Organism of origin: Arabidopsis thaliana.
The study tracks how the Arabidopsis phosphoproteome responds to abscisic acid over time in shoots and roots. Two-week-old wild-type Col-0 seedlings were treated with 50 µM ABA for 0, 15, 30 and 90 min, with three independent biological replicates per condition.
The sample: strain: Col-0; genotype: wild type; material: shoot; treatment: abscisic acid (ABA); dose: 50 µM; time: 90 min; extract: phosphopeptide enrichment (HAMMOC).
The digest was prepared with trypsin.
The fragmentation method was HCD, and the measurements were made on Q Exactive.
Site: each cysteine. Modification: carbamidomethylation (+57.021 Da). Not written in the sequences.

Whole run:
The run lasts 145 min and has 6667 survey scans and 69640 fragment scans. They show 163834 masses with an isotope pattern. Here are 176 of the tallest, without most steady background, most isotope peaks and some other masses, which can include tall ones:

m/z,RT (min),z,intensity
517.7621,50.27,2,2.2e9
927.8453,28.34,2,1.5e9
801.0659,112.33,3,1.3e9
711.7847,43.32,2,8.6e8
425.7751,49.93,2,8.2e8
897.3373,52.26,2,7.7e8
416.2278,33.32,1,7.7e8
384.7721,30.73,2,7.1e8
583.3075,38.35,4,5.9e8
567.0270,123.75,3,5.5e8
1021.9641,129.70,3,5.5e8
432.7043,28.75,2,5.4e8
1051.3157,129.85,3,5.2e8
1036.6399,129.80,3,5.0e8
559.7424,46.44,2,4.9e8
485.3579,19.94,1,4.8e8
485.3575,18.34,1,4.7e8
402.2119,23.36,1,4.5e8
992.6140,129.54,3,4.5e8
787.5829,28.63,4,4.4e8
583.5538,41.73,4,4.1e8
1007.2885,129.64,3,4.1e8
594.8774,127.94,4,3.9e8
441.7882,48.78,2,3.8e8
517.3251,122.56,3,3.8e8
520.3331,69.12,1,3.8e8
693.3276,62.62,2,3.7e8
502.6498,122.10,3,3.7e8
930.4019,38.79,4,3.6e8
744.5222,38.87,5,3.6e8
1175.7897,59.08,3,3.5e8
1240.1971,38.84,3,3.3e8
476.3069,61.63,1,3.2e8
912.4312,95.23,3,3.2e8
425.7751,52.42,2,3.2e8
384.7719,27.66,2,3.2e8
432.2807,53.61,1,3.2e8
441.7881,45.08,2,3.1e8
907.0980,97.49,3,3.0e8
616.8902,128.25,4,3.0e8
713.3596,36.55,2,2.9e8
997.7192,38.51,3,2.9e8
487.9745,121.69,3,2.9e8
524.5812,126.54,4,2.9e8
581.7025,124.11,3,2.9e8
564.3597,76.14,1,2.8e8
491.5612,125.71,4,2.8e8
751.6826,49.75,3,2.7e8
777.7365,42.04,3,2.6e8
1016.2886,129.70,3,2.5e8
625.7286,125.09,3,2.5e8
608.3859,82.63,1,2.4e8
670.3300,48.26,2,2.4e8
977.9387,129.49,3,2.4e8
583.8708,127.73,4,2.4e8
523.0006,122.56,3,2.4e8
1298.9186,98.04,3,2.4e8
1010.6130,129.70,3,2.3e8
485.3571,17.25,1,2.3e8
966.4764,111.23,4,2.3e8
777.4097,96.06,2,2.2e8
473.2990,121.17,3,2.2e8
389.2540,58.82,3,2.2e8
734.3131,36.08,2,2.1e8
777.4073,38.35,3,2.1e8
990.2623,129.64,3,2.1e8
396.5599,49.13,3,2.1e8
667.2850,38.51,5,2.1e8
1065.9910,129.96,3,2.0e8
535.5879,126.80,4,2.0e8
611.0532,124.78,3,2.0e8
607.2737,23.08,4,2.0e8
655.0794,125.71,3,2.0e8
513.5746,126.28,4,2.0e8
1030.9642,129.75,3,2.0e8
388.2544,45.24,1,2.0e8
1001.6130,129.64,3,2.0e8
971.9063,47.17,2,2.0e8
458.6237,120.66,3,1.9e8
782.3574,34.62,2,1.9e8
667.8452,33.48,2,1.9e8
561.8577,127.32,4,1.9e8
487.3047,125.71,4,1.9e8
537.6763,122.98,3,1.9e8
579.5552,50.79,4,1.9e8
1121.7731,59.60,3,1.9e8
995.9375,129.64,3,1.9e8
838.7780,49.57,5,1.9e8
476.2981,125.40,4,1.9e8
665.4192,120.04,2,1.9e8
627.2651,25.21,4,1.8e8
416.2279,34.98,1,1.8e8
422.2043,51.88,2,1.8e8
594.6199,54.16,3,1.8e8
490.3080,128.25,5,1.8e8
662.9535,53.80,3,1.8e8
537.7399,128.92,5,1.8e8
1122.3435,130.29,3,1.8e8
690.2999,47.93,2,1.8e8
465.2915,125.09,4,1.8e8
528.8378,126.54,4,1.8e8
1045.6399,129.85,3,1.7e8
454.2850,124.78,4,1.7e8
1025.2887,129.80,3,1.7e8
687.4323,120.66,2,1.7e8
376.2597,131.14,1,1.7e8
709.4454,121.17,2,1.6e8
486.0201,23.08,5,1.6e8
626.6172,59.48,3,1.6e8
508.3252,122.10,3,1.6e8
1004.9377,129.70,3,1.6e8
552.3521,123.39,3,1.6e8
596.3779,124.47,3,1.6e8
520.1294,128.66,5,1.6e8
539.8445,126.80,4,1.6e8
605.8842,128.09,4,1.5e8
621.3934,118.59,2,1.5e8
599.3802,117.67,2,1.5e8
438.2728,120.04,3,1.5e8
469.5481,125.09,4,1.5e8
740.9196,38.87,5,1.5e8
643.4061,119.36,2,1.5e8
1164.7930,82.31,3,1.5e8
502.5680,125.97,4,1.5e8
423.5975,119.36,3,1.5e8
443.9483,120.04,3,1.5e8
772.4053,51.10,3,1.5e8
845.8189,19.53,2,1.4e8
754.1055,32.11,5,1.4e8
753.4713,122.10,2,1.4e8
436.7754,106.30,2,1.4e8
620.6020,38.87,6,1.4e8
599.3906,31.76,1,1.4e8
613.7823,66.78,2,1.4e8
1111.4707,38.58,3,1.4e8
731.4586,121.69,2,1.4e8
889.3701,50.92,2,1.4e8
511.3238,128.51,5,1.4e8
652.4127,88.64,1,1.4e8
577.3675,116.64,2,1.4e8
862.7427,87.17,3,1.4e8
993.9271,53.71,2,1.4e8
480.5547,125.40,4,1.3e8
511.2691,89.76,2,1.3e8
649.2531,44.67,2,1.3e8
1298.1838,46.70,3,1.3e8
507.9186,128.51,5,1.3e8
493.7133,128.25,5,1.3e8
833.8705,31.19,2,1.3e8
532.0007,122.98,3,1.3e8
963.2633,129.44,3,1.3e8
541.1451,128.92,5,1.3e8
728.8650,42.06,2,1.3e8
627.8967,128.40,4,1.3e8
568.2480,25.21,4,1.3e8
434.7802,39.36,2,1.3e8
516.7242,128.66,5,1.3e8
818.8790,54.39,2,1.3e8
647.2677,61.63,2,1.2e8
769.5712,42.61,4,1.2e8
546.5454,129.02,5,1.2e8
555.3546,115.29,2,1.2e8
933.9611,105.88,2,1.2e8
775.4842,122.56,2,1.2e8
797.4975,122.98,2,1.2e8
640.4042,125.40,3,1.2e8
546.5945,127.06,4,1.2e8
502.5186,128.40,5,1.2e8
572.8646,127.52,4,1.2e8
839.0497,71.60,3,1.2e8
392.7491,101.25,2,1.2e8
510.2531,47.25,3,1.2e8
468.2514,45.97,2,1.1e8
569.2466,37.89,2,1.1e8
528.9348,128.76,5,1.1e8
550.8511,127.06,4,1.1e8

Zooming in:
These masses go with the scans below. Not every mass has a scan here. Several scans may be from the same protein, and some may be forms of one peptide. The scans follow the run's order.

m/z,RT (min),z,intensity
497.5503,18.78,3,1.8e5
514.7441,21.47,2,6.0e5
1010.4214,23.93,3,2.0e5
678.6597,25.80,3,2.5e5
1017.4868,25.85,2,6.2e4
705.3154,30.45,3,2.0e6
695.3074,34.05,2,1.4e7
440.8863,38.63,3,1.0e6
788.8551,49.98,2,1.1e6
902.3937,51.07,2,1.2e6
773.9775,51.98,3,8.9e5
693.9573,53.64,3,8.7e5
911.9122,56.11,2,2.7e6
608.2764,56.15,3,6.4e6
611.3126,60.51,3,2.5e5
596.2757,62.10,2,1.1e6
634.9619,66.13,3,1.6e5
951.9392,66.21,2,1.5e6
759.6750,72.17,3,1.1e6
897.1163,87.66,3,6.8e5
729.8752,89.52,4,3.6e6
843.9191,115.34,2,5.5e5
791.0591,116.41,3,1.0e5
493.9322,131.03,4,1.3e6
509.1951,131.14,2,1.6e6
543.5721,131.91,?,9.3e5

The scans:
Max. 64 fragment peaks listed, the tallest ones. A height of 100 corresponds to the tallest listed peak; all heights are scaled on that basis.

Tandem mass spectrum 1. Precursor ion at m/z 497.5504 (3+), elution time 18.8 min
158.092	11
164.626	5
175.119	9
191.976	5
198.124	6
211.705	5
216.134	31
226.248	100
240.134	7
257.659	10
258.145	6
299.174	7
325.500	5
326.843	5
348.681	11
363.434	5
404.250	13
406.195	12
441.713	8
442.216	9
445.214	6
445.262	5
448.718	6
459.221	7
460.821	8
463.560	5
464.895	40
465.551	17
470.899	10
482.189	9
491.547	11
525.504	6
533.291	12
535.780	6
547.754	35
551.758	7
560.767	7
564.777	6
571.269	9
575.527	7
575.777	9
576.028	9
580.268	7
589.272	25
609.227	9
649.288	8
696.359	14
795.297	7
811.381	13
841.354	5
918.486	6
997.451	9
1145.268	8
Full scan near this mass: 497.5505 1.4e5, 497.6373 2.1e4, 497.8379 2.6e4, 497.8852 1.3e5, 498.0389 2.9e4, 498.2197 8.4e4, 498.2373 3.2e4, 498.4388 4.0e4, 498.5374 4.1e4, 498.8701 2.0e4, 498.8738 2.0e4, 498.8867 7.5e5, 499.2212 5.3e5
Identified fragments: b2-H2O = 198.124; b2 = 216.134; y2-H2O = 258.145; b3-H3PO4 = 299.174; y5++ = 348.681; y3 = 404.250; y6++ = 406.195; y7++ = 441.713; y7++ M+1 = 442.216; prec-H3PO4+++ = 464.895; prec-H2O+++ = 491.547; y4 = 533.291; y9++ = 547.754; y10-H3PO4++ = 589.272; b5 = 609.227; y5 = 696.359; b7 = 795.297; y6 = 811.381; y8 = 997.451
Top candidate: SKT[Phospho]PDADYEKEK [very strong, 98%]
From: Methyltransferase-like protein 1 (C24_LOCUS17477, A0A5S9XQV3)

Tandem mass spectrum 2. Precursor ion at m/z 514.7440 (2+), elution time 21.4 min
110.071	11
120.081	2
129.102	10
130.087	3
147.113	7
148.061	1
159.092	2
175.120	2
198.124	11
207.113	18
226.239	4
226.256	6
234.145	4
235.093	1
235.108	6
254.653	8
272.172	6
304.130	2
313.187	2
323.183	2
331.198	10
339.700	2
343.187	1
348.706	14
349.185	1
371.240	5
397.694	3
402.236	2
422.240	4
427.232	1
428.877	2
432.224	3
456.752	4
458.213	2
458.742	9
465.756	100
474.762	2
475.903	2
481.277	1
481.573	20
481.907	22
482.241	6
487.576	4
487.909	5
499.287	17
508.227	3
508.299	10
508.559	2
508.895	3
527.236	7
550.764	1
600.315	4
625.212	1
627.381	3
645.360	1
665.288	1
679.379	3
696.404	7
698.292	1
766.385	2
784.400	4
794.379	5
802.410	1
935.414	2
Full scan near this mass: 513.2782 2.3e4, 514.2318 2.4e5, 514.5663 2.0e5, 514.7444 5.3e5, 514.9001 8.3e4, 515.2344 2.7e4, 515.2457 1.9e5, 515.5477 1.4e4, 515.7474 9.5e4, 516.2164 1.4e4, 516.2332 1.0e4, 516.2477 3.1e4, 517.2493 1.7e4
Identified fragments: immonium F = 120.081; y1-H2O = 129.102; y1-NH3 = 130.087; y1 = 147.113; a2 = 207.113; y2 = 234.145; b2 = 235.108; b3-H3PO4 = 304.130; y3-H2O = 313.187; y3 = 331.198; y7-H3PO4++ = 348.706; b7-H3PO4++ = 349.185; y7++ = 397.694; y4 = 402.236; y8-H3PO4++ = 422.240; b4-H3PO4 = 432.224; prec-H3PO4++ = 465.756; y5-H2O = 481.277; y5 = 499.287; b6-H3PO4 = 600.315; y6 = 627.381; y7-H3PO4 = 696.404; b6 = 698.292; b8-H3PO4 = 784.400; y7 = 794.379
Top candidate: SFS[Phospho]KPAPSK [very strong, 99%]
From: hypothetical protein (AT9943_LOCUS6168, A0A7G2E6Q3)

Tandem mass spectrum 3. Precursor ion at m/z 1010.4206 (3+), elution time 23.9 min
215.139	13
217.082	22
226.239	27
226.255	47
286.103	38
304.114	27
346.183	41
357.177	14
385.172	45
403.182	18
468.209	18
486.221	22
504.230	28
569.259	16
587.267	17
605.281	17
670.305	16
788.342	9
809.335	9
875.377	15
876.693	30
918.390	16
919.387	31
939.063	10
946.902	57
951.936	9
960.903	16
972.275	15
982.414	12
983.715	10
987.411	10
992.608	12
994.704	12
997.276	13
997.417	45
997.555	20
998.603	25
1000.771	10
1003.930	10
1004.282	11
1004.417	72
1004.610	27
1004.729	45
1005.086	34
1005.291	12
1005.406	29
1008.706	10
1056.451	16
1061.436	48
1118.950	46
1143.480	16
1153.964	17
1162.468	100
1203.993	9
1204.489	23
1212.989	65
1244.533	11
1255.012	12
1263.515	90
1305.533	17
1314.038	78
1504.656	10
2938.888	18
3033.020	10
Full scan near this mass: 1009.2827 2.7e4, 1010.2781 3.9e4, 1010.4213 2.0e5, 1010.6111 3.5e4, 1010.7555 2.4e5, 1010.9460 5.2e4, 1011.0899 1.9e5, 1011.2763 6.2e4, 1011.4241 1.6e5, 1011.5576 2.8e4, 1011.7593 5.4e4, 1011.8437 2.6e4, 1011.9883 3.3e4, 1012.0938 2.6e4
Identified fragments: b2 = 217.082; b3-H2O = 286.103; b3 = 304.114; y3 = 346.183; b4-H2O = 385.172; b4 = 403.182; b5-H2O = 486.221; b5 = 504.230; b6-H2O = 587.267; b6 = 605.281; y19++ = 918.390; y9 = 919.387; y20++ = 946.902; y21++ = 1004.417; b10-NH3 = 1005.406; y10 = 1056.451; y22++ = 1061.436; y23++ = 1118.950; y11 = 1143.480; y24-NH3++ = 1153.964; y24++ = 1162.468; y25-H2O++ = 1203.993; y25-H2O++ M+1 = 1204.489; y25++ = 1212.989; y12 = 1244.533; y26-NH3++ = 1255.012; y26++ = 1263.515; y27-NH3++ = 1305.533; y27++ = 1314.038
Top candidate: TDSVTTTSDNN[Deamidated]GSSSASATTSHGAENSDGNR [strong, 90%] / TDSVTTTSDN[Deamidated]NGSSSASATTSHGAENSDGNR [very weak, 10%]
Too few site-determining ions to place the modification firmly.
From: RING-type E3 ubiquitin transferase (BTL06, Q9ZVU8)

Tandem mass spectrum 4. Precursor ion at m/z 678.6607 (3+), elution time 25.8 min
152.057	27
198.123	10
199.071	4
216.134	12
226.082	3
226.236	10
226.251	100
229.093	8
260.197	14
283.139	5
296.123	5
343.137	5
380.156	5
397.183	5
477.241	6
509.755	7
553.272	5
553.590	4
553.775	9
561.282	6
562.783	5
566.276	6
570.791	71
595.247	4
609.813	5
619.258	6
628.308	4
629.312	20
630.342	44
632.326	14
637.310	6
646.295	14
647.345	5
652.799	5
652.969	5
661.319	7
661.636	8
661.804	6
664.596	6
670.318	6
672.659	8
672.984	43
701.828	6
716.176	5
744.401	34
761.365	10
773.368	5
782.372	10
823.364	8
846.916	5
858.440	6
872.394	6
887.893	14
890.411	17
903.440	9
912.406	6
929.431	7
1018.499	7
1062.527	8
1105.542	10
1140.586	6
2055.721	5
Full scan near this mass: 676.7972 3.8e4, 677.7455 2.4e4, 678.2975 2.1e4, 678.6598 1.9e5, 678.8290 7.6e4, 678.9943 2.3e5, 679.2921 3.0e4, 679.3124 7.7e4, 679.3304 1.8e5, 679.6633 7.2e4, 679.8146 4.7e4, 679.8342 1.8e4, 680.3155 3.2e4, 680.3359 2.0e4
Identified fragments: b2 = 229.093; y2 = 260.197; b3 = 343.137; y9++ = 509.755; y10++ = 553.272; y5 = 561.282; y11++ = 609.813; b11-H2O++ = 628.308; y6 = 632.326; b11++ = 637.310; prec-H2O+++ = 672.659; prec-NH3+++ = 672.984; b12++ = 701.828; y7 = 761.365; y14-H2O++ = 773.368; y14++ = 782.372; b15++ = 823.364; y8-H2O = 872.394; b16++ = 887.893; y8 = 890.411; y16++ = 903.440; b8-NH3 = 912.406; b8 = 929.431; y9 = 1018.499; y10 = 1105.542
Top candidate: NNNKDETISKEEAGDEIK [very strong, 99%]
From: hypothetical protein (AT9943_LOCUS6168, A0A7G2E6Q3)

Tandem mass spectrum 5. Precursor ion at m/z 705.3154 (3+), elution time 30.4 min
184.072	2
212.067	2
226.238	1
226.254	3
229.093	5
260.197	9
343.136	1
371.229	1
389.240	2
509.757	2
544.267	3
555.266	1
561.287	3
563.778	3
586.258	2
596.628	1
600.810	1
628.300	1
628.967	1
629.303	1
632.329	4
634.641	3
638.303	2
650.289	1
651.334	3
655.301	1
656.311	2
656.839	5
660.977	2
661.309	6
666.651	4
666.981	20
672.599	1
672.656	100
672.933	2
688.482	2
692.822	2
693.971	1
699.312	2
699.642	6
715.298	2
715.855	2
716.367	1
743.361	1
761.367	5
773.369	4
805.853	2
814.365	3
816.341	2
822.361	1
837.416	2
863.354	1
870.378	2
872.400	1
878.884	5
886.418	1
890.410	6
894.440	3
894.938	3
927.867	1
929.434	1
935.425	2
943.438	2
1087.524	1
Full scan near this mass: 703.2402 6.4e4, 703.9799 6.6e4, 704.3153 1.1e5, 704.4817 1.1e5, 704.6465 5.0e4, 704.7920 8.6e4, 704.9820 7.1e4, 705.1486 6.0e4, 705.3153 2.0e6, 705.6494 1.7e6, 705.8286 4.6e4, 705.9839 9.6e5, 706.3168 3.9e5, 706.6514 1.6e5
Compared with scan 4, the neutral mass is about 79.96 Da heavier. Recurring here: scan 4's b3, b8, y2, y5, y6, y7, y8 and y9++. Shifted by that mass, divided by the ion's charge: scan 4's b15++ to 863.354, b16++ to 927.867, y14++ to 822.361, y16++ to 943.438.
Identified fragments: b2-NH3 = 212.067; b2 = 229.093; y2 = 260.197; b3 = 343.136; y3-H2O = 371.229; y3 = 389.240; y9++ = 509.757; y5-NH3 = 544.267; y5 = 561.287; b10-H3PO4++ = 563.778; b5 = 586.258; y11-H3PO4++ = 600.810; b11-H3PO4++ = 628.300; y6 = 632.329; y12-H3PO4++ = 651.334; prec-H3PO4+++ = 672.656; b12-H3PO4++ = 692.822; prec-H2O+++ = 699.312; prec-NH3+++ = 699.642; b6 = 715.298; y13-H3PO4++ = 715.855; y7-H2O = 743.361; y7 = 761.367; y14-H3PO4++ = 773.369; b15-H3PO4++ = 814.365; b7 = 816.341; y14++ = 822.361; y15-H3PO4++ = 837.416; b15++ = 863.354; y8-H2O = 872.400; b16-H3PO4++ = 878.884; y8 = 890.410; y16-H3PO4++ = 894.440; y16-H3PO4++ M+1 = 894.938; b16++ = 927.867; b8 = 929.434; b17-H3PO4++ = 935.425; y16++ = 943.438; y10-H3PO4 = 1087.524
Top candidate: NNNKDETIS[Phospho]KEEAGDEIK [very strong, 99%]
From: hypothetical protein (AT9943_LOCUS6168, A0A7G2E6Q3)

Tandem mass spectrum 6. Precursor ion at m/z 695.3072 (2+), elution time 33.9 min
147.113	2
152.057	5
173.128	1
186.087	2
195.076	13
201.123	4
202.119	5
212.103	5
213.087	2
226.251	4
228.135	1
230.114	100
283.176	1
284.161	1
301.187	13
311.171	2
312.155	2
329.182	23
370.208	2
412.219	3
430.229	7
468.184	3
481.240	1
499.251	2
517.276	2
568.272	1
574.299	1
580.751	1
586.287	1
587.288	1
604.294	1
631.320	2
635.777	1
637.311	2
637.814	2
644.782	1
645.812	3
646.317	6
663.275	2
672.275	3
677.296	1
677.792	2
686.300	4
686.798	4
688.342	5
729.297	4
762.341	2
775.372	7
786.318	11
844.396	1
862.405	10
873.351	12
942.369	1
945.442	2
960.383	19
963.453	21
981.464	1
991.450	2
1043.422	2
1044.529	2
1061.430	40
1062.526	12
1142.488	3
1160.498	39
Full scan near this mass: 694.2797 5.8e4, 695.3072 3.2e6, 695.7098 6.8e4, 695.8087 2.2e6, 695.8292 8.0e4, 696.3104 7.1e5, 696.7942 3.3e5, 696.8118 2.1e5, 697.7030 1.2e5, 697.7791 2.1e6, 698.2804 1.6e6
Identified fragments: y1 = 147.113; internal-VT-CO = 173.128; internal-VT = 201.123; a2 = 202.119; b2-H2O = 212.103; b2-NH3 = 213.087; internal-QV = 228.135; b2 = 230.114; y3-H2O = 283.176; y3-NH3 = 284.161; y3 = 301.187; b3-H2O = 311.171; b3-NH3 = 312.155; b3 = 329.182; y4-H3PO4 = 370.208; b4-H2O = 412.219; b4 = 430.229; y4 = 468.184; b5-H2O = 499.251; y5-H3PO4 = 517.276; y6-H3PO4 = 574.299; y12++ = 580.751; b6-H2O = 586.287; b6 = 604.294; y7-H3PO4 = 631.320; y13-H2O++ = 635.777; y13++ = 644.782; prec-H3PO4++ = 646.317; y6 = 672.275; prec-H2O++ = 686.300; prec-NH3++ = 686.798; y8-H3PO4 = 688.342; y7 = 729.297; y8 = 786.318; y10-H3PO4 = 862.405; y9 = 873.351; y10-H2O = 942.369; y10 = 960.383; y11-H3PO4 = 963.453; b11-H3PO4 = 991.450; y11-H2O = 1043.422; y11 = 1061.430; y12-H3PO4 = 1062.526; y12-H2O = 1142.488; y12 = 1160.498
Top candidate: TQVTSSGGGFS[Phospho]PGK [very strong, 99%]
From: hypothetical protein (AT9943_LOCUS6168, A0A7G2E6Q3)

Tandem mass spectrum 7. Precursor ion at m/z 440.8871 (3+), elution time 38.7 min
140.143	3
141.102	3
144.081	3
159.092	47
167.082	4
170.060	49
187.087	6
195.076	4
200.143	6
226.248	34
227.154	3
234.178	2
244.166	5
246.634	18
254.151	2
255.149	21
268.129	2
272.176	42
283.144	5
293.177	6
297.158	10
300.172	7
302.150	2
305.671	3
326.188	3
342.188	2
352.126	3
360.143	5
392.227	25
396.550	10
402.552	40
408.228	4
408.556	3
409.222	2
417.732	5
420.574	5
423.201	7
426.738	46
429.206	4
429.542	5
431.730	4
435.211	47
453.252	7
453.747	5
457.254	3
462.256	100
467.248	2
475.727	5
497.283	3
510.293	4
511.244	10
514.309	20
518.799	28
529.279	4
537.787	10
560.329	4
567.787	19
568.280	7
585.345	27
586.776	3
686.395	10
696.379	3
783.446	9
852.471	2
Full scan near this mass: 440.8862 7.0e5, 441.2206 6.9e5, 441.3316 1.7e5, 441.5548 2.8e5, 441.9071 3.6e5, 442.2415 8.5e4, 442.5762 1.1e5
Identified fragments: immonium W = 159.092; y2 = 244.166; a2 = 272.176; y5++ = 293.177; b2 = 300.172; internal-ANR = 342.188; internal-IAS[Phospho] = 352.126; y7++ = 392.227; prec-H3PO4+++ = 408.228; y8-H3PO4++ = 426.738; prec-NH3+++ = 435.211; y9-H3PO4++ = 462.256; y8++ = 475.727; y4-NH3 = 497.283; y9++ = 511.244; y4 = 514.309; y10-H3PO4++ = 518.799; y10++ = 567.787; y5 = 585.345; y6 = 686.395; y7 = 783.446; y8-H3PO4 = 852.471
Top candidate: WIAS[Phospho]PTANRPK [very strong, 99%]
From: hypothetical protein (AT9943_LOCUS6168, A0A7G2E6Q3)

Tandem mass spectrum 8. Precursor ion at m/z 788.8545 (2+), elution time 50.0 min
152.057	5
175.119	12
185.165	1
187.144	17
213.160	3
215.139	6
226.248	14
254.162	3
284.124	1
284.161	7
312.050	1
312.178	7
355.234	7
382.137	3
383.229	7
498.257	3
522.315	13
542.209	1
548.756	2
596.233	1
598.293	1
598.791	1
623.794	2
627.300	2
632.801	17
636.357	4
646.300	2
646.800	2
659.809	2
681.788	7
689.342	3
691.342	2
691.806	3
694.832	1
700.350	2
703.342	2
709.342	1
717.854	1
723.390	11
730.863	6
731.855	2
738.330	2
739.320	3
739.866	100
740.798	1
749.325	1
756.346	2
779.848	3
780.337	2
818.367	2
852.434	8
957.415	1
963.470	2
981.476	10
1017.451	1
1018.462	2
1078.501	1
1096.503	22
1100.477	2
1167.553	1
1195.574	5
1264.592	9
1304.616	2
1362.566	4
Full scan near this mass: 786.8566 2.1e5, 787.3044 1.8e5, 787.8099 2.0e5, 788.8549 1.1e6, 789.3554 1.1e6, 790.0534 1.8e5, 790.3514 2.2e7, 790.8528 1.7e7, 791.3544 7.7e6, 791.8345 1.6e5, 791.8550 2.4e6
Identified fragments: y1 = 175.119; a2 = 187.144; b2 = 215.139; b3-H3PO4 = 284.161; y2 = 312.178; b3 = 382.137; b4-H3PO4 = 383.229; b5-H3PO4 = 498.257; y4 = 522.315; y9++ = 548.756; b5 = 596.233; y10++ = 598.293; y10++ M+1 = 598.791; b6-H3PO4 = 627.300; y11-H3PO4++ = 632.801; y5 = 636.357; y11++ = 681.788; y12-H3PO4++ = 689.342; y6 = 723.390; y12++ = 738.330; prec-H3PO4++ = 739.866; b7-H3PO4 = 756.346; prec-H2O++ = 779.848; prec-NH3++ = 780.337; y7 = 852.434; b9-H3PO4 = 957.415; y8-H2O = 963.470; y8 = 981.476; y9-H2O = 1078.501; y9 = 1096.503; b11-H3PO4 = 1167.553; y10 = 1195.574; y11-H3PO4 = 1264.592; b12-H3PO4 = 1304.616; y11 = 1362.566
Top candidate: TIS[Phospho]VDEESNPIHR [very strong, 99%]
From: E3 ubiquitin-protein ligase At4g11680 (At4g11680, Q93Z92)

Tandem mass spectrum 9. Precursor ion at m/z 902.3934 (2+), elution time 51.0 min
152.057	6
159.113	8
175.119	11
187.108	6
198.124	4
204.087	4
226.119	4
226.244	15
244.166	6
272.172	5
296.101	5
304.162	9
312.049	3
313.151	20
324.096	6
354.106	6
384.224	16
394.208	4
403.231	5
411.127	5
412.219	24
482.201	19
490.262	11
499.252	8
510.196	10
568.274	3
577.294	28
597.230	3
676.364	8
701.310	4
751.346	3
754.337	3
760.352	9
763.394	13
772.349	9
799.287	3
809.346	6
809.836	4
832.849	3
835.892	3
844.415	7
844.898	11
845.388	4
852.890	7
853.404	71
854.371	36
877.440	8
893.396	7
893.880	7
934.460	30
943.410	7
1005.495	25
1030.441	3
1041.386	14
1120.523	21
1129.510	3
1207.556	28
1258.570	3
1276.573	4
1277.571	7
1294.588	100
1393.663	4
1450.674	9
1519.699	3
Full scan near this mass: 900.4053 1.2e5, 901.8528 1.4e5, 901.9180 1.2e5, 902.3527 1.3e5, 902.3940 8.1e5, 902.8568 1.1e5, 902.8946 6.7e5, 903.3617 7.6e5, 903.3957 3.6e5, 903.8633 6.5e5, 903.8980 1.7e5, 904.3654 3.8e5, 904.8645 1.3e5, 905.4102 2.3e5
Identified fragments: a2 = 159.113; y1 = 175.119; b2 = 187.108; y2 = 304.162; b4-H3PO4 = 313.151; internal-VS[Phospho]G = 324.096; b3 = 354.106; y3 = 403.231; b4 = 411.127; b5-H3PO4 = 412.219; a5 = 482.201; y4 = 490.262; b6-H3PO4 = 499.252; b5 = 510.196; y5 = 577.294; b6 = 597.230; y6 = 676.364; b8-H3PO4 = 701.310; y16-H3PO4++ = 760.352; y7 = 763.394; b9-H3PO4 = 772.349; b8 = 799.287; y16++ = 809.346; prec-H3PO4++ = 853.404; y8 = 877.440; prec-NH3++ = 893.880; y9 = 934.460; b11-H3PO4 = 943.410; y10 = 1005.495; b12-H3PO4 = 1030.441; b11 = 1041.386; y11 = 1120.523; b13-H3PO4 = 1129.510; y12 = 1207.556; y13-H2O = 1276.573; y13-NH3 = 1277.571; y13 = 1294.588; y14 = 1393.663; y15 = 1450.674; y16-H3PO4 = 1519.699
Top candidate: SVS[Phospho]GVSSDAGNSVSSVER [very strong, 98%]
From: F-box/LRR-repeat protein 15 (FBL15, Q9SMY8)

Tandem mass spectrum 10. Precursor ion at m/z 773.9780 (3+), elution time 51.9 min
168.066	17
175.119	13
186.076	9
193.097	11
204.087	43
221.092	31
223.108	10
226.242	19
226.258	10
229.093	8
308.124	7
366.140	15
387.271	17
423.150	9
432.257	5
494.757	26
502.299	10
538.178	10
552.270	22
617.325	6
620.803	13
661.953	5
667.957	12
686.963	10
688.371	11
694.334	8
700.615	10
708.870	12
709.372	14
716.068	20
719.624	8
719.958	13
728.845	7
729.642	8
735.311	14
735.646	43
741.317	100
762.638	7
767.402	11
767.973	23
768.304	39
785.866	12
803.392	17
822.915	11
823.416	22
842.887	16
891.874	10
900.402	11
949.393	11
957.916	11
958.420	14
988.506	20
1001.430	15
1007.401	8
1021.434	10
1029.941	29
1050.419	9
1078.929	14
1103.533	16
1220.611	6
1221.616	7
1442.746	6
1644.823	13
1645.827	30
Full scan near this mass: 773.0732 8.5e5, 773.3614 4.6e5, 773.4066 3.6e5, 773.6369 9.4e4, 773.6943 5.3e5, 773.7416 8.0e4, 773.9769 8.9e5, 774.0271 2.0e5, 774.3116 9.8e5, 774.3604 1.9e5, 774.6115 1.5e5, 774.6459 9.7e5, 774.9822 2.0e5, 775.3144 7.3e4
Identified fragments: y1 = 175.119; a2 = 193.097; b2 = 221.092; internal-NN = 229.093; b3 = 308.124; y3 = 387.271; b4 = 423.150; y9++ = 494.757; y4 = 502.299; b5 = 538.178; y10++ = 552.270; y5 = 617.325; y11++ = 620.803; y12++ = 694.334; y18+++ = 700.615; y19+++ = 719.624; y19+++ M+1 = 719.958; y13-H3PO4++ = 728.845; prec-H3PO4+++ = 741.317; prec-H2O+++ = 767.973; prec-NH3+++ = 768.304; y14-H3PO4++ = 785.866; y7 = 803.392; y15-H3PO4++ = 842.887; y15++ = 891.874; y16-H3PO4++ = 900.402; y16++ = 949.393; y17-H3PO4++ = 957.916; y17-H3PO4++ M+1 = 958.420; y9 = 988.506; y18-H3PO4++ = 1001.430; y19-H3PO4++ = 1029.941; y18++ = 1050.419; y19++ = 1078.929; y10 = 1103.533
Top candidate: YGSDDNNS[Phospho]FHN[Deamidated]GKDADDVLR [strong, 90%]
From: hypothetical protein (AT9943_LOCUS6168, A0A7G2E6Q3)

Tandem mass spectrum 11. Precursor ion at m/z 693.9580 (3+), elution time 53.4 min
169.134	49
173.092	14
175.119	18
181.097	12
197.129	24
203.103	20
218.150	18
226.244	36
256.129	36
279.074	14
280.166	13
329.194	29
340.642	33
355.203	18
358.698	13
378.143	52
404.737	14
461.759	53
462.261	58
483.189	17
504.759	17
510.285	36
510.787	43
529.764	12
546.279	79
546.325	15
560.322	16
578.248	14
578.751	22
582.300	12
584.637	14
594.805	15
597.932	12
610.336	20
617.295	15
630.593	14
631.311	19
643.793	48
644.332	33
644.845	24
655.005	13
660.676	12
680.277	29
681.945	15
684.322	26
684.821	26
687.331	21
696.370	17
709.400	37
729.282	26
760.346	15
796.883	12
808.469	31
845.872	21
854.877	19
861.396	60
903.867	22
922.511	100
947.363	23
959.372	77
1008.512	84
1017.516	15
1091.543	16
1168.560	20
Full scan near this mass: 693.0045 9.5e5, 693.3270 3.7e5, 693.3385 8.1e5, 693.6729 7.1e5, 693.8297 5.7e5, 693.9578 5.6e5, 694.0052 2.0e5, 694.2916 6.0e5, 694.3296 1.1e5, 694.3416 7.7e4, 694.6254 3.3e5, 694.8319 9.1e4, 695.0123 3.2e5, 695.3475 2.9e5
Identified fragments: b2 = 173.092; y1 = 175.119; b3-H2O = 256.129; y3 = 329.194; y6++ = 340.642; b7-H3PO4++ = 355.203; y9-H3PO4++ = 483.189; y6-H3PO4 = 582.300; y6 = 680.277; b7-H3PO4 = 709.400; y15-H3PO4++ = 854.877; y15++ = 903.867; b9 = 1017.516
Top candidate: ATTPIRS[Phospho]PISS[Phospho]EPSS[Phospho]PGR [weak, 50%] / ATTPIRS[Phospho]PIS[Phospho]SEPSS[Phospho]PGR [very weak, 25%] / ATTPIRS[Phospho]PISS[Phospho]EPS[Phospho]SPGR [very weak, 10%]
Too few site-determining ions to place the modification firmly.
From: hypothetical protein (AT9943_LOCUS6168, A0A7G2E6Q3)

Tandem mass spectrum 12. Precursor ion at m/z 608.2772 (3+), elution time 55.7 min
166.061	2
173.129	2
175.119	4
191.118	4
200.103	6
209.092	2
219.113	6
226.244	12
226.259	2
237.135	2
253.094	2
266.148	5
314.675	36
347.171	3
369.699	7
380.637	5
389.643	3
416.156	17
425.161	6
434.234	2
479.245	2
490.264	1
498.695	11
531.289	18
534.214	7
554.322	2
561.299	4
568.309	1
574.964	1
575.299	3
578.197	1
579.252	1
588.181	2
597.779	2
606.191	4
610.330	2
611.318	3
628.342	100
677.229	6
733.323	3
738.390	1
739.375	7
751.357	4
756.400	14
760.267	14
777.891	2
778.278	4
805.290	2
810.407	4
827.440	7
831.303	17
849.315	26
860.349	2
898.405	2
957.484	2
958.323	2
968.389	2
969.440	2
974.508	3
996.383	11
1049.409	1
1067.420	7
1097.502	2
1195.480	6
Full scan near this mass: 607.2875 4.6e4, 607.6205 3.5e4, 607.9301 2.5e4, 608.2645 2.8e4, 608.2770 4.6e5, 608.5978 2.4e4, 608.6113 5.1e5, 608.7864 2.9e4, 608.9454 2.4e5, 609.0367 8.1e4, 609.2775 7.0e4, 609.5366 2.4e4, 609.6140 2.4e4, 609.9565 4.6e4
Identified fragments: y1 = 175.119; internal-AF-CO = 191.118; internal-AQ = 200.103; internal-AF = 219.113; b2 = 253.094; y5++ = 266.148; y6++ = 314.675; internal-FAQ = 347.171; y7-H2O++ = 369.699; b7-H2O++ = 380.637; b7++ = 389.643; b8-H2O++ = 416.156; b8++ = 425.161; y4 = 434.234; y9-NH3++ = 479.245; b9++ = 498.695; y5 = 531.289; b10++ = 534.214; a5 = 578.197; b6-H3PO4 = 579.252; b5-H2O = 588.181; b12-H3PO4++ = 597.779; b5 = 606.191; y6-H2O = 610.330; y6-NH3 = 611.318; y6 = 628.342; b6 = 677.229; y7-H2O = 738.390; y7-NH3 = 739.375; y7 = 756.400; b7-H2O = 760.267; b7 = 778.278; y8-NH3 = 810.407; y8 = 827.440; b8-H2O = 831.303; b8 = 849.315; b9-H3PO4 = 898.405; y9-NH3 = 957.484; a9 = 968.389; b10-H3PO4 = 969.440; y9 = 974.508; b9 = 996.383; b10-H2O = 1049.409; b10 = 1067.420; b11-H3PO4 = 1097.502; b11 = 1195.480
Top candidate: HDS[Phospho]SVATAFAQPPSTAR [moderate, 70%] / HDSS[Phospho]VATAFAQPPSTAR [very weak, 25%]
Too few site-determining ions to place the modification firmly.
From: hypothetical protein (AT9943_LOCUS6168, A0A7G2E6Q3)

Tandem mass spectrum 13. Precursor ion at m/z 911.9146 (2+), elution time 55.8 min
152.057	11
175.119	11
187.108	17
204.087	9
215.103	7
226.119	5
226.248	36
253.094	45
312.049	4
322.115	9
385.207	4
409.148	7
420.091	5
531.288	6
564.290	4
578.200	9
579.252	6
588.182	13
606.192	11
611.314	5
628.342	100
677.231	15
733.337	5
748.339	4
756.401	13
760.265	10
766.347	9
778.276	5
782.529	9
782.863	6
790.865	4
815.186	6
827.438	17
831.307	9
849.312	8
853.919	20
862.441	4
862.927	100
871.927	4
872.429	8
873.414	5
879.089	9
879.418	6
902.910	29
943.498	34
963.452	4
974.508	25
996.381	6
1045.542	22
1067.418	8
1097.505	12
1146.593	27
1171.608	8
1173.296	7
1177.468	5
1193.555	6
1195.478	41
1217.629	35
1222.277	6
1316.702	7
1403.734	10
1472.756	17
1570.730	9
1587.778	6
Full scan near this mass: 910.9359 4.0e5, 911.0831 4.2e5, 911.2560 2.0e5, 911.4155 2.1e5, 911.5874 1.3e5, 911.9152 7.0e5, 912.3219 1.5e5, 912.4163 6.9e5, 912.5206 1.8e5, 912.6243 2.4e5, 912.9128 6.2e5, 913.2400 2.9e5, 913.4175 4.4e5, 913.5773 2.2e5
Identified fragments: y1 = 175.119; internal-SV = 187.108; internal-QP = 226.119; b2 = 253.094; b3-H3PO4 = 322.115; b4-H3PO4 = 409.148; b3 = 420.091; y5 = 531.288; a5 = 578.200; b6-H3PO4 = 579.252; b5-H2O = 588.182; b5 = 606.192; y6-NH3 = 611.314; y6 = 628.342; b6 = 677.231; y7 = 756.401; b7-H2O = 760.265; b7 = 778.276; y8 = 827.438; b8-H2O = 831.307; b8 = 849.312; prec-H3PO4++ = 862.927; prec-H2O++ = 902.910; y9 = 974.508; b9 = 996.381; y10 = 1045.542; b10 = 1067.418; b11-H3PO4 = 1097.505; y11 = 1146.593; b11-H2O = 1177.468; b11 = 1195.478; y12 = 1217.629; y13 = 1316.702; y14 = 1403.734; y15-H3PO4 = 1472.756; y15 = 1570.730; y16-H3PO4 = 1587.778
Top candidate: HDS[Phospho]SVATAFAQPPSTAR [very strong, 98%]
From: hypothetical protein (AT9943_LOCUS6168, A0A7G2E6Q3)

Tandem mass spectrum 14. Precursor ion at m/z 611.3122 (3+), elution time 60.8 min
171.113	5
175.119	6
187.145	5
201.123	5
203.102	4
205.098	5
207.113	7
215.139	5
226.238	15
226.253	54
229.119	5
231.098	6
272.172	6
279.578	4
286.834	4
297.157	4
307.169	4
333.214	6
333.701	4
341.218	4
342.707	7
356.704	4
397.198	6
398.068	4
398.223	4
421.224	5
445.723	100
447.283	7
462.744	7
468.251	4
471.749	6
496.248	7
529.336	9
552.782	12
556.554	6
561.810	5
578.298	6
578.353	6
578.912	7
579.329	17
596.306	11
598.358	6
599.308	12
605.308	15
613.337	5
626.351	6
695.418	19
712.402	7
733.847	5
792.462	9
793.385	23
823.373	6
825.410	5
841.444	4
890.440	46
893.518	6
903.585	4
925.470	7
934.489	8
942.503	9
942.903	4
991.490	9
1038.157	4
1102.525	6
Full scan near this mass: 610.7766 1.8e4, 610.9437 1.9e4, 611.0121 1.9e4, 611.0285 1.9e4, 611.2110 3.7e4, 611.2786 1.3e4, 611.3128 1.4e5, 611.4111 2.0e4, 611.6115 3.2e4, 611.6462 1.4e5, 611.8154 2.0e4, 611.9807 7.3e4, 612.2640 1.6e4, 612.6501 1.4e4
Identified fragments: internal-VE-CO = 201.123; internal-ET-CO = 203.102; internal-VE = 229.119; internal-ET = 231.098; b5++ = 307.169; y3 = 333.214; b6++ = 356.704; y7++ = 397.198; b7++ = 421.224; y8++ = 445.723; b8-H2O++ = 462.744; b8++ = 471.749; y9++ = 496.248; y5 = 529.336; b5-NH3 = 596.306; y6-H3PO4 = 598.358; prec-H2O+++ = 605.308; b5 = 613.337; b6 = 712.402; y8-H3PO4 = 792.462; y7 = 793.385; b7 = 841.444; y8 = 890.440; y9-H3PO4 = 893.518; b8-NH3 = 925.470; y9 = 991.490; y10-H2O = 1102.525
Top candidate: QKNELVETPPS[Phospho]PVSVK [very strong, 99%]
From: High mobility group B protein 6 (HMGB6, Q9SUP7)

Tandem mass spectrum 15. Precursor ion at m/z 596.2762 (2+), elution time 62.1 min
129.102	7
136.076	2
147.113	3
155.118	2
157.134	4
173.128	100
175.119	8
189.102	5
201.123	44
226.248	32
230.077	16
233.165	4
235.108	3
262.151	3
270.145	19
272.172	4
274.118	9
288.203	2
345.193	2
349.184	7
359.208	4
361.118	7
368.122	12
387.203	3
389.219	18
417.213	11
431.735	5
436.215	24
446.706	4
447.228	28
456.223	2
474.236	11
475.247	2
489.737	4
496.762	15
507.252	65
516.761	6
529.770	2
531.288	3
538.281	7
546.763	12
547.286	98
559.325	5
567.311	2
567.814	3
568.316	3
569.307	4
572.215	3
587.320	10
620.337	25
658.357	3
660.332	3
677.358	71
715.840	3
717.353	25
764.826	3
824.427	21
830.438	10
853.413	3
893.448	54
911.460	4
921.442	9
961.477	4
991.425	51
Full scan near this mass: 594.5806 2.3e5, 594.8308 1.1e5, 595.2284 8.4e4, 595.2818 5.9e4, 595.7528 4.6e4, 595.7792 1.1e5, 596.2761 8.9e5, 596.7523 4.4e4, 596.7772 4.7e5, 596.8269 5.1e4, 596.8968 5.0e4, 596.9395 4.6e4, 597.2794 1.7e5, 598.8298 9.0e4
Identified fragments: a2 = 173.128; y1 = 175.119; b2 = 201.123; y2 = 262.151; b3-H3PO4 = 270.145; y3 = 349.184; b3 = 368.122; internal-FGIA = 389.219; b4-H3PO4 = 417.213; y4 = 436.215; y9-H3PO4++ = 447.228; b5-H3PO4 = 474.236; y10-H3PO4++ = 496.762; y5 = 507.252; prec-H3PO4++ = 547.286; b5 = 572.215; b6-H3PO4 = 587.320; y6 = 620.337; b7-H3PO4 = 658.357; y7-NH3 = 660.332; y7 = 677.358; y8 = 824.427; y9-H3PO4 = 893.448; y9 = 991.425
Top candidate: TVS[Phospho]FGIASSSR [very strong, 99%]
From: F-box/LRR-repeat protein 15 (FBL15, Q9SMY8)

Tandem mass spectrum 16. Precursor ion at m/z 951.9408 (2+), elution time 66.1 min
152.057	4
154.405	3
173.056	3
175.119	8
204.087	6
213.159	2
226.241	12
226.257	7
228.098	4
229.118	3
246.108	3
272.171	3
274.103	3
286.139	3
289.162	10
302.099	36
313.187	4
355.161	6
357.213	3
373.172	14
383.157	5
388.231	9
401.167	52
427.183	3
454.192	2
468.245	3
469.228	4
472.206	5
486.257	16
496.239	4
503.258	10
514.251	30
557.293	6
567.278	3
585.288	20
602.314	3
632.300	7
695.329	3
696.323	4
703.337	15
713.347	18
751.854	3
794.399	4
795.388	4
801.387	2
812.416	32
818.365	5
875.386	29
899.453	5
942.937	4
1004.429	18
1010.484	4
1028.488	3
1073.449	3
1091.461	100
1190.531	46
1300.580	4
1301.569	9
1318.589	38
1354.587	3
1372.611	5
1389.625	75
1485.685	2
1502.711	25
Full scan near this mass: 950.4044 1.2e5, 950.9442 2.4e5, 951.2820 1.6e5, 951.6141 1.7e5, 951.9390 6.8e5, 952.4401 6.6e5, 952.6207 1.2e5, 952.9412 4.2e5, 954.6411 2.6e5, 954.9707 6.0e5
Identified fragments: b2 = 173.056; y1 = 175.119; internal-VI = 213.159; internal-EV = 229.118; a3 = 274.103; internal-GEV = 286.139; y2 = 289.162; b3 = 302.099; internal-IAQ = 313.187; a4 = 373.172; b4-H2O = 383.157; y3 = 388.231; b4 = 401.167; a5 = 486.257; b5-H2O = 496.239; y4 = 503.258; b5 = 514.251; a6 = 557.293; b6-H2O = 567.278; b6 = 585.288; y5 = 632.300; b7-NH3 = 696.323; y6 = 703.337; b7 = 713.347; y14++ = 751.854; b8-H2O = 794.399; b8-NH3 = 795.388; y15++ = 801.387; b8 = 812.416; y7 = 818.365; y8 = 875.386; b9 = 899.453; prec-H2O++ = 942.937; y9 = 1004.429; b10-H2O = 1010.484; b10 = 1028.488; y10-H2O = 1073.449; y10 = 1091.461; y11 = 1190.531; y12-H2O = 1300.580; y12-NH3 = 1301.569; y12 = 1318.589; y13-NH3 = 1372.611; y13 = 1389.625; y14-NH3 = 1485.685; y14 = 1502.711
Top candidate: N[Deamidated]GEVIAQVSEGDAEDVNR [very strong, 99%]
From: Aldehyde dehydrogenase family 2 member B7, mitochondrial (ALDH2B7, Q8S528)

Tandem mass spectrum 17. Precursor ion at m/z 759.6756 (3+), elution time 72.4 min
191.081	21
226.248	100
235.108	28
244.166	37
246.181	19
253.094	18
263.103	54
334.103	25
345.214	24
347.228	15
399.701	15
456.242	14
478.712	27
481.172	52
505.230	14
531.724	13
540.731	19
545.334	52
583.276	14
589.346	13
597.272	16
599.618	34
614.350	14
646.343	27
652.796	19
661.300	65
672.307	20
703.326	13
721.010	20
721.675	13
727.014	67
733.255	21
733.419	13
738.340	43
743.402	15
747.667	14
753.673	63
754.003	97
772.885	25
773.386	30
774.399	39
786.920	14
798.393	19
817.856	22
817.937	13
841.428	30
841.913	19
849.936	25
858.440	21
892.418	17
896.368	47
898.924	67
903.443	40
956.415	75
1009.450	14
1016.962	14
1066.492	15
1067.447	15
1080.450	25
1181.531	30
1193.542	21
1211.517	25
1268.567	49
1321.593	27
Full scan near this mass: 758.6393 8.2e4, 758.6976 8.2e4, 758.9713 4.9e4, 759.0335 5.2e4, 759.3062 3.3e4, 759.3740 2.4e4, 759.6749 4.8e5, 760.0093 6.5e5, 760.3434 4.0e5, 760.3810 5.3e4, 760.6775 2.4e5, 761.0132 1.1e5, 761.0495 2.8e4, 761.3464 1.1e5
Identified fragments: y2 = 244.166; y3 = 345.214; b7-H3PO4++ = 399.701; y4-H2O = 456.242; b8++ = 505.230; y6 = 646.343; b12-H3PO4++ = 703.326; prec-H3PO4+++ = 727.014; prec-H2O+++ = 753.673; prec-NH3+++ = 754.003; y7 = 774.399; b7-H3PO4 = 798.393; b7 = 896.368; y8 = 903.443; b8 = 1009.450; b18-H3PO4++ = 1016.962; y10 = 1181.531; b10 = 1211.517; y11 = 1268.567
Top candidate: KCVS[Phospho]LNNLSDYEQTAETPK [very strong, 99%]
From: hypothetical protein (At1g74840, A0A7G2E617)

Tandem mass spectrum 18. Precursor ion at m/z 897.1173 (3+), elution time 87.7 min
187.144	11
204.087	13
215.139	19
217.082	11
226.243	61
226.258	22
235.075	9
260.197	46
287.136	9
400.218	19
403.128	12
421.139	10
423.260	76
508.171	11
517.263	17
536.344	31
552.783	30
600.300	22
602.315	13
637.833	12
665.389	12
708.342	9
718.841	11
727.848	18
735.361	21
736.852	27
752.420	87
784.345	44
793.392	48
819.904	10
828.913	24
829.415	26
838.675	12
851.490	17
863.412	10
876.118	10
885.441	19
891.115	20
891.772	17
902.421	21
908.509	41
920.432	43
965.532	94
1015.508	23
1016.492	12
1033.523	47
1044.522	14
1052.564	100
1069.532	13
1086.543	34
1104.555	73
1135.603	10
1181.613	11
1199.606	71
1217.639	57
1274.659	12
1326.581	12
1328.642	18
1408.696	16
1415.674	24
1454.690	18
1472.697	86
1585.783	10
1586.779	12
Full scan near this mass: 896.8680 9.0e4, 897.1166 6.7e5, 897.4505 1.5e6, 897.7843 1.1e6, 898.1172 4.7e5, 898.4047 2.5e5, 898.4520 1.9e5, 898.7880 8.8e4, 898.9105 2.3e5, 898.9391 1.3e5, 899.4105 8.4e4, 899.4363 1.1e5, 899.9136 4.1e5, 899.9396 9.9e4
Identified fragments: a2 = 187.144; b2 = 215.139; internal-SE = 217.082; internal-M[Oxidation]S = 235.075; y2 = 260.197; internal-TGQ = 287.136; b4 = 400.218; internal-GSEM[Oxidation] = 421.139; y3 = 423.260; y4 = 536.344; y11++ = 600.300; b6 = 602.315; y5 = 665.389; y13++ = 708.342; y14-H2O++ = 727.848; y14++ = 736.852; y6 = 752.420; y15++ = 793.392; y16-H2O++ = 819.904; y16++ = 828.913; y16++ M+1 = 829.415; y7 = 851.490; b9 = 863.412; prec-H2O+++ = 891.115; b10-H2O = 902.421; y8 = 908.509; b10 = 920.432; y9 = 965.532; b11-H2O = 1015.508; b11-NH3 = 1016.492; b11 = 1033.523; y21++ = 1044.522; y10 = 1052.564; b12-H2O = 1086.543; b12 = 1104.555; y11-CH4SO = 1135.603; y11 = 1199.606; b13 = 1217.639; b14 = 1274.659; y12 = 1328.642; y14-CH4SO = 1408.696; y13 = 1415.674; y14-H2O = 1454.690; y14 = 1472.697; y15 = 1585.783; y15 M+1 = 1586.779
Top candidate: LTGQTTSSSGIAIGSEM[Oxidation]SGGVSEIYIK [very strong, 99%]
From: hypothetical protein (At3g62110, A0A654FJY5)

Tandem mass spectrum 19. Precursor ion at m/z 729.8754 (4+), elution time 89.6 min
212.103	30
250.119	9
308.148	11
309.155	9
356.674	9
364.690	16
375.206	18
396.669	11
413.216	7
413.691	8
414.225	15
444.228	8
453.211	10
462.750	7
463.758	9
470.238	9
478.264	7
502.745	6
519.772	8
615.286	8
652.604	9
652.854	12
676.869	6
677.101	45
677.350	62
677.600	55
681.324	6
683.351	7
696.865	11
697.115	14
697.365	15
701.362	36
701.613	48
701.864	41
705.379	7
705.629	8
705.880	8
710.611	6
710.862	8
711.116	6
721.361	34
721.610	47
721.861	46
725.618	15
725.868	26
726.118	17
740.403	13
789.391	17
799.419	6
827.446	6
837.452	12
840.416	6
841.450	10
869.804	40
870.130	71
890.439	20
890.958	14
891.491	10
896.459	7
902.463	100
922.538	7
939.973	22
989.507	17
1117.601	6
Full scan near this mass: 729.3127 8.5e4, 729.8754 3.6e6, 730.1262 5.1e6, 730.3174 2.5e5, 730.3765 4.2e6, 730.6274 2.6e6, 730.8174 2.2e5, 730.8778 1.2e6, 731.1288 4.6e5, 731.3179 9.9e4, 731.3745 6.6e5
Identified fragments: b2 = 212.103; b3 = 309.155; y3 = 375.206; y4-H3PO4 = 444.228; b9++ = 470.238; b10++ = 519.772; internal-PPDAPH = 615.286; y24++++ = 677.101; y24++++ M+1 = 677.350; y24++++ M+2 = 677.600; y11++ = 683.351; y25++++ = 701.362; y25++++ M+1 = 701.613; y25++++ M+2 = 701.864; prec-H3PO4++++ = 705.379; prec-H3PO4++++ M+1 = 705.629; prec-H3PO4++++ M+2 = 705.880; prec-NH3++++ = 725.618; prec-NH3++++ M+1 = 725.868; prec-NH3++++ M+2 = 726.118; y13-H3PO4++ = 740.403; y13++ = 789.391; y21+++ = 799.419; y15-H3PO4++ = 841.450; y15++ = 890.439; y24+++ = 902.463; y16++ = 939.973; y17++ = 989.507
Top candidate: NPPPDAPHLVVTTPDIESLRPKS[Phospho]PMK [moderate, 80%] / NPPPDAPHLVVTTPDIES[Phospho]LRPKSPMK [very weak, 5%]
Too few site-determining ions to place the modification firmly.
From: Methyltransferase-like protein 1 (C24_LOCUS17477, A0A5S9XQV3)

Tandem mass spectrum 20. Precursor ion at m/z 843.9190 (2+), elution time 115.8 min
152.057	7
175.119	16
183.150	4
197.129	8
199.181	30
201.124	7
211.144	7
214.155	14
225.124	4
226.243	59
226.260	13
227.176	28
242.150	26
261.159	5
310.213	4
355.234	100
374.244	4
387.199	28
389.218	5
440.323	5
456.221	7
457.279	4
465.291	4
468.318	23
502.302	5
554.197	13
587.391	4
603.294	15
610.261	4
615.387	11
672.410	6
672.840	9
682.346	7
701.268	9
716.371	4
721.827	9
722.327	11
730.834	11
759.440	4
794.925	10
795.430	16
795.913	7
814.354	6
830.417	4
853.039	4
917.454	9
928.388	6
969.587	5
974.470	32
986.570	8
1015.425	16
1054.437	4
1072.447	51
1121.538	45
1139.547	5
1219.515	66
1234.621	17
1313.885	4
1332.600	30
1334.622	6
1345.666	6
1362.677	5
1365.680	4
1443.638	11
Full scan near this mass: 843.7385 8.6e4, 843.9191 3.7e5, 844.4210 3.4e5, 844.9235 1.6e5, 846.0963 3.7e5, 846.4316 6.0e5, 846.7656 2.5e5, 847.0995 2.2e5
Identified fragments: y1 = 175.119; a2 = 199.181; internal-LQ-CO = 214.155; b2 = 227.176; internal-LQ = 242.150; internal-IF = 261.159; b3 = 355.234; y3 = 387.199; internal-QIF = 389.218; a4 = 440.323; y4-H3PO4 = 456.221; b4 = 468.318; internal-LQIF = 502.302; y4 = 554.197; a5 = 587.391; y5-H3PO4 = 603.294; y10++ = 610.261; b5 = 615.387; b6 = 672.410; y5 = 701.268; y6-H3PO4 = 716.371; y12-H2O++ = 721.827; y12-H2O++ M+1 = 722.327; y12++ = 730.834; b7 = 759.440; prec-H3PO4++ = 794.925; prec-H3PO4++ M+1 = 795.430; y6 = 814.354; y7-H3PO4 = 830.417; y8-H3PO4 = 917.454; y7 = 928.388; y9-H3PO4 = 974.470; b9 = 986.570; y8 = 1015.425; y9-H2O = 1054.437; y9 = 1072.447; y10-H3PO4 = 1121.538; y10 = 1219.515; y11-H3PO4 = 1234.621; y11 = 1332.600; y12-H3PO4 = 1362.677; y12-NH3 = 1443.638
Top candidate: LLQIFGSNIFS[Phospho]PDR [very strong, 99%]
From: Probable disease resistance protein At1g62630 (At1g62630, Q9SI85)

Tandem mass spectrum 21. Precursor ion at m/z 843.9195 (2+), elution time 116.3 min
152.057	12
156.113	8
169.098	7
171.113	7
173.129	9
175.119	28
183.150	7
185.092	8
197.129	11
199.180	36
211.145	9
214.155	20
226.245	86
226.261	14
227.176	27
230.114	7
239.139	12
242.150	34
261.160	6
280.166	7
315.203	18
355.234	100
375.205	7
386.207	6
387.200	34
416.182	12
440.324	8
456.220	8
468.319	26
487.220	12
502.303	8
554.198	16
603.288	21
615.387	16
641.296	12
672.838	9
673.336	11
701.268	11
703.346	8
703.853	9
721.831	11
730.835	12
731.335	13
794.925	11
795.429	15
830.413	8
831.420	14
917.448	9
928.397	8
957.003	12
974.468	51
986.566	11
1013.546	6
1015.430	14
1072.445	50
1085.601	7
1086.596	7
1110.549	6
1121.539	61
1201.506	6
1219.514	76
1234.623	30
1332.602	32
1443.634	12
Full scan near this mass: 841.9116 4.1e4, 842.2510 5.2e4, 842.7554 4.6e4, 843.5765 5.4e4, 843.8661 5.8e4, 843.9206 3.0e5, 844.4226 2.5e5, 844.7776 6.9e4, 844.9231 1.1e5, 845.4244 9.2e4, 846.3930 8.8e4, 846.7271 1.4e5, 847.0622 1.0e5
Same precursor as scan 20 and at about the same time. The peaks in common include that scan's y4, y5, y7, y8, y9, y10, y11 and y12++.
Identified fragments: y1 = 175.119; a2 = 199.180; internal-LQ-CO = 214.155; b2 = 227.176; internal-LQ = 242.150; internal-IF = 261.160; b3 = 355.234; internal-NIF = 375.205; y3 = 387.200; a4 = 440.324; y4-H3PO4 = 456.220; b4 = 468.319; internal-LQIF = 502.303; y4 = 554.198; y5-H3PO4 = 603.288; b5 = 615.387; y5 = 701.268; y12-H2O++ = 721.831; y12++ = 730.835; y12++ M+1 = 731.335; prec-H3PO4++ = 794.925; prec-H3PO4++ M+1 = 795.429; y7-H3PO4 = 830.413; y8-H3PO4 = 917.448; y7 = 928.397; y9-H3PO4 = 974.468; b9 = 986.566; y8 = 1015.430; y9 = 1072.445; y10-H3PO4 = 1121.539; y10-H2O = 1201.506; y10 = 1219.514; y11-H3PO4 = 1234.623; y11 = 1332.602; y12-NH3 = 1443.634
Top candidate: LLQIFGSNIFS[Phospho]PDR [very strong, 99%]
From: Probable disease resistance protein At1g62630 (At1g62630, Q9SI85)

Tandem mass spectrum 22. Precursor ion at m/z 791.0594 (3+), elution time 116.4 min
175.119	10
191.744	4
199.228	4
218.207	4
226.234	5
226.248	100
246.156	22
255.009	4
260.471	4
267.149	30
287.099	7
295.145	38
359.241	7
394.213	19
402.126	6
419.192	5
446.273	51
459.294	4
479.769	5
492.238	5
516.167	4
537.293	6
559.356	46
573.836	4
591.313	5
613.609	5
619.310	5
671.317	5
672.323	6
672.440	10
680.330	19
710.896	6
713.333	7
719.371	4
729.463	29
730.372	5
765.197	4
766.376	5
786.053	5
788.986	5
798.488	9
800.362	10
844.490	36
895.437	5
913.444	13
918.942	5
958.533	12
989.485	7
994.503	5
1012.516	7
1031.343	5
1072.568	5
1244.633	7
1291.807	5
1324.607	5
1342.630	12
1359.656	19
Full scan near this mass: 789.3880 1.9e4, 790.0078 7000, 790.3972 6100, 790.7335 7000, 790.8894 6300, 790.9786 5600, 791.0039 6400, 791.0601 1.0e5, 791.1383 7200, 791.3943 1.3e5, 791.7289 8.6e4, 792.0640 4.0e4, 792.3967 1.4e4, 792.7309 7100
Identified fragments: no assignments
Top candidate: unidentified

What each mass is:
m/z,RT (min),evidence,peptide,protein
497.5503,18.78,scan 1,SKT[Phospho]PDADYEKEK,Methyltransferase-like protein 1 (A0A5S9XQV3)
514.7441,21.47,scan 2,SFS[Phospho]KPAPSK,hypothetical protein (A0A7G2E6Q3)
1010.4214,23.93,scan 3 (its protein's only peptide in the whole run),TDSVTTTSDNN[Deamidated]GSSSASATTSHGAENSDGNR (site uncertain),BTL06 (rests on one peptide)
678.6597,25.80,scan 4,NNNKDETISKEEAGDEIK,hypothetical protein (A0A7G2E6Q3)
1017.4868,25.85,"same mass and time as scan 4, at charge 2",NNNKDETISKEEAGDEIK,hypothetical protein (A0A7G2E6Q3)
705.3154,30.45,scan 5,NNNKDETIS[Phospho]KEEAGDEIK,hypothetical protein (A0A7G2E6Q3)
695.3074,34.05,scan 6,TQVTSSGGGFS[Phospho]PGK,hypothetical protein (A0A7G2E6Q3)
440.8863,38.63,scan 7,WIAS[Phospho]PTANRPK,hypothetical protein (A0A7G2E6Q3)
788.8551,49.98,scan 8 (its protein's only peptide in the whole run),TIS[Phospho]VDEESNPIHR,At4g11680 (rests on one peptide)
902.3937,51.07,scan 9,SVS[Phospho]GVSSDAGNSVSSVER,FBL15
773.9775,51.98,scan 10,YGSDDNNS[Phospho]FHN[Deamidated]GKDADDVLR,hypothetical protein (A0A7G2E6Q3)
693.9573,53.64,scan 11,ATTPIRS[Phospho]PISS[Phospho]EPSS[Phospho]PGR (site uncertain),hypothetical protein (A0A7G2E6Q3)
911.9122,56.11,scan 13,HDS[Phospho]SVATAFAQPPSTAR,hypothetical protein (A0A7G2E6Q3)
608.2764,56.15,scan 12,HDS[Phospho]SVATAFAQPPSTAR (site uncertain),hypothetical protein (A0A7G2E6Q3)
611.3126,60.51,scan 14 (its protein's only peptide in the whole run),QKNELVETPPS[Phospho]PVSVK,HMGB6 (rests on one peptide)
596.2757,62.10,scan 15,TVS[Phospho]FGIASSSR,FBL15
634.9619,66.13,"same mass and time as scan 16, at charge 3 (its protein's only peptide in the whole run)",N[Deamidated]GEVIAQVSEGDAEDVNR,ALDH2B7 (rests on one peptide)
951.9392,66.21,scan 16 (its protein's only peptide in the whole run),N[Deamidated]GEVIAQVSEGDAEDVNR,ALDH2B7 (rests on one peptide)
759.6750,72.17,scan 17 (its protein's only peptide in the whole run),KCVS[Phospho]LNNLSDYEQTAETPK,hypothetical protein (A0A7G2E617) (rests on one peptide)
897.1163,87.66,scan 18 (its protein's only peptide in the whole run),LTGQTTSSSGIAIGSEM[Oxidation]SGGVSEIYIK,hypothetical protein (A0A654FJY5) (rests on one peptide)
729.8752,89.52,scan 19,NPPPDAPHLVVTTPDIESLRPKS[Phospho]PMK (site uncertain),Methyltransferase-like protein 1 (A0A5S9XQV3)
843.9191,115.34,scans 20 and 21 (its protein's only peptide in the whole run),LLQIFGSNIFS[Phospho]PDR,At1g62630 (rests on one peptide)
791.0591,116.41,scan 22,no label,-
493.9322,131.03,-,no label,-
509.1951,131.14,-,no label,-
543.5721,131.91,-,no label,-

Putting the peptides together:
- Scans 1 and 19: 2 peptides of Methyltransferase-like protein 1 (C24_LOCUS17477, A0A5S9XQV3). These scans cover residues 183-194 and 846-871 of its 963 residues.
- Scans 2, 4, 5, 6, 7, 10, 11, 12 and 13: 7 peptides of hypothetical protein (AT9943_LOCUS6168, A0A7G2E6Q3). These scans cover residues 9-22, 130-138, 145-155, 245-261, 289-306, 670-689 and 972-989 of its 1644 residues.
- Scans 9 and 15: 2 peptides of F-box/LRR-repeat protein 15 (FBL15, Q9SMY8). These scans cover residues 127-155 of its 990 residues.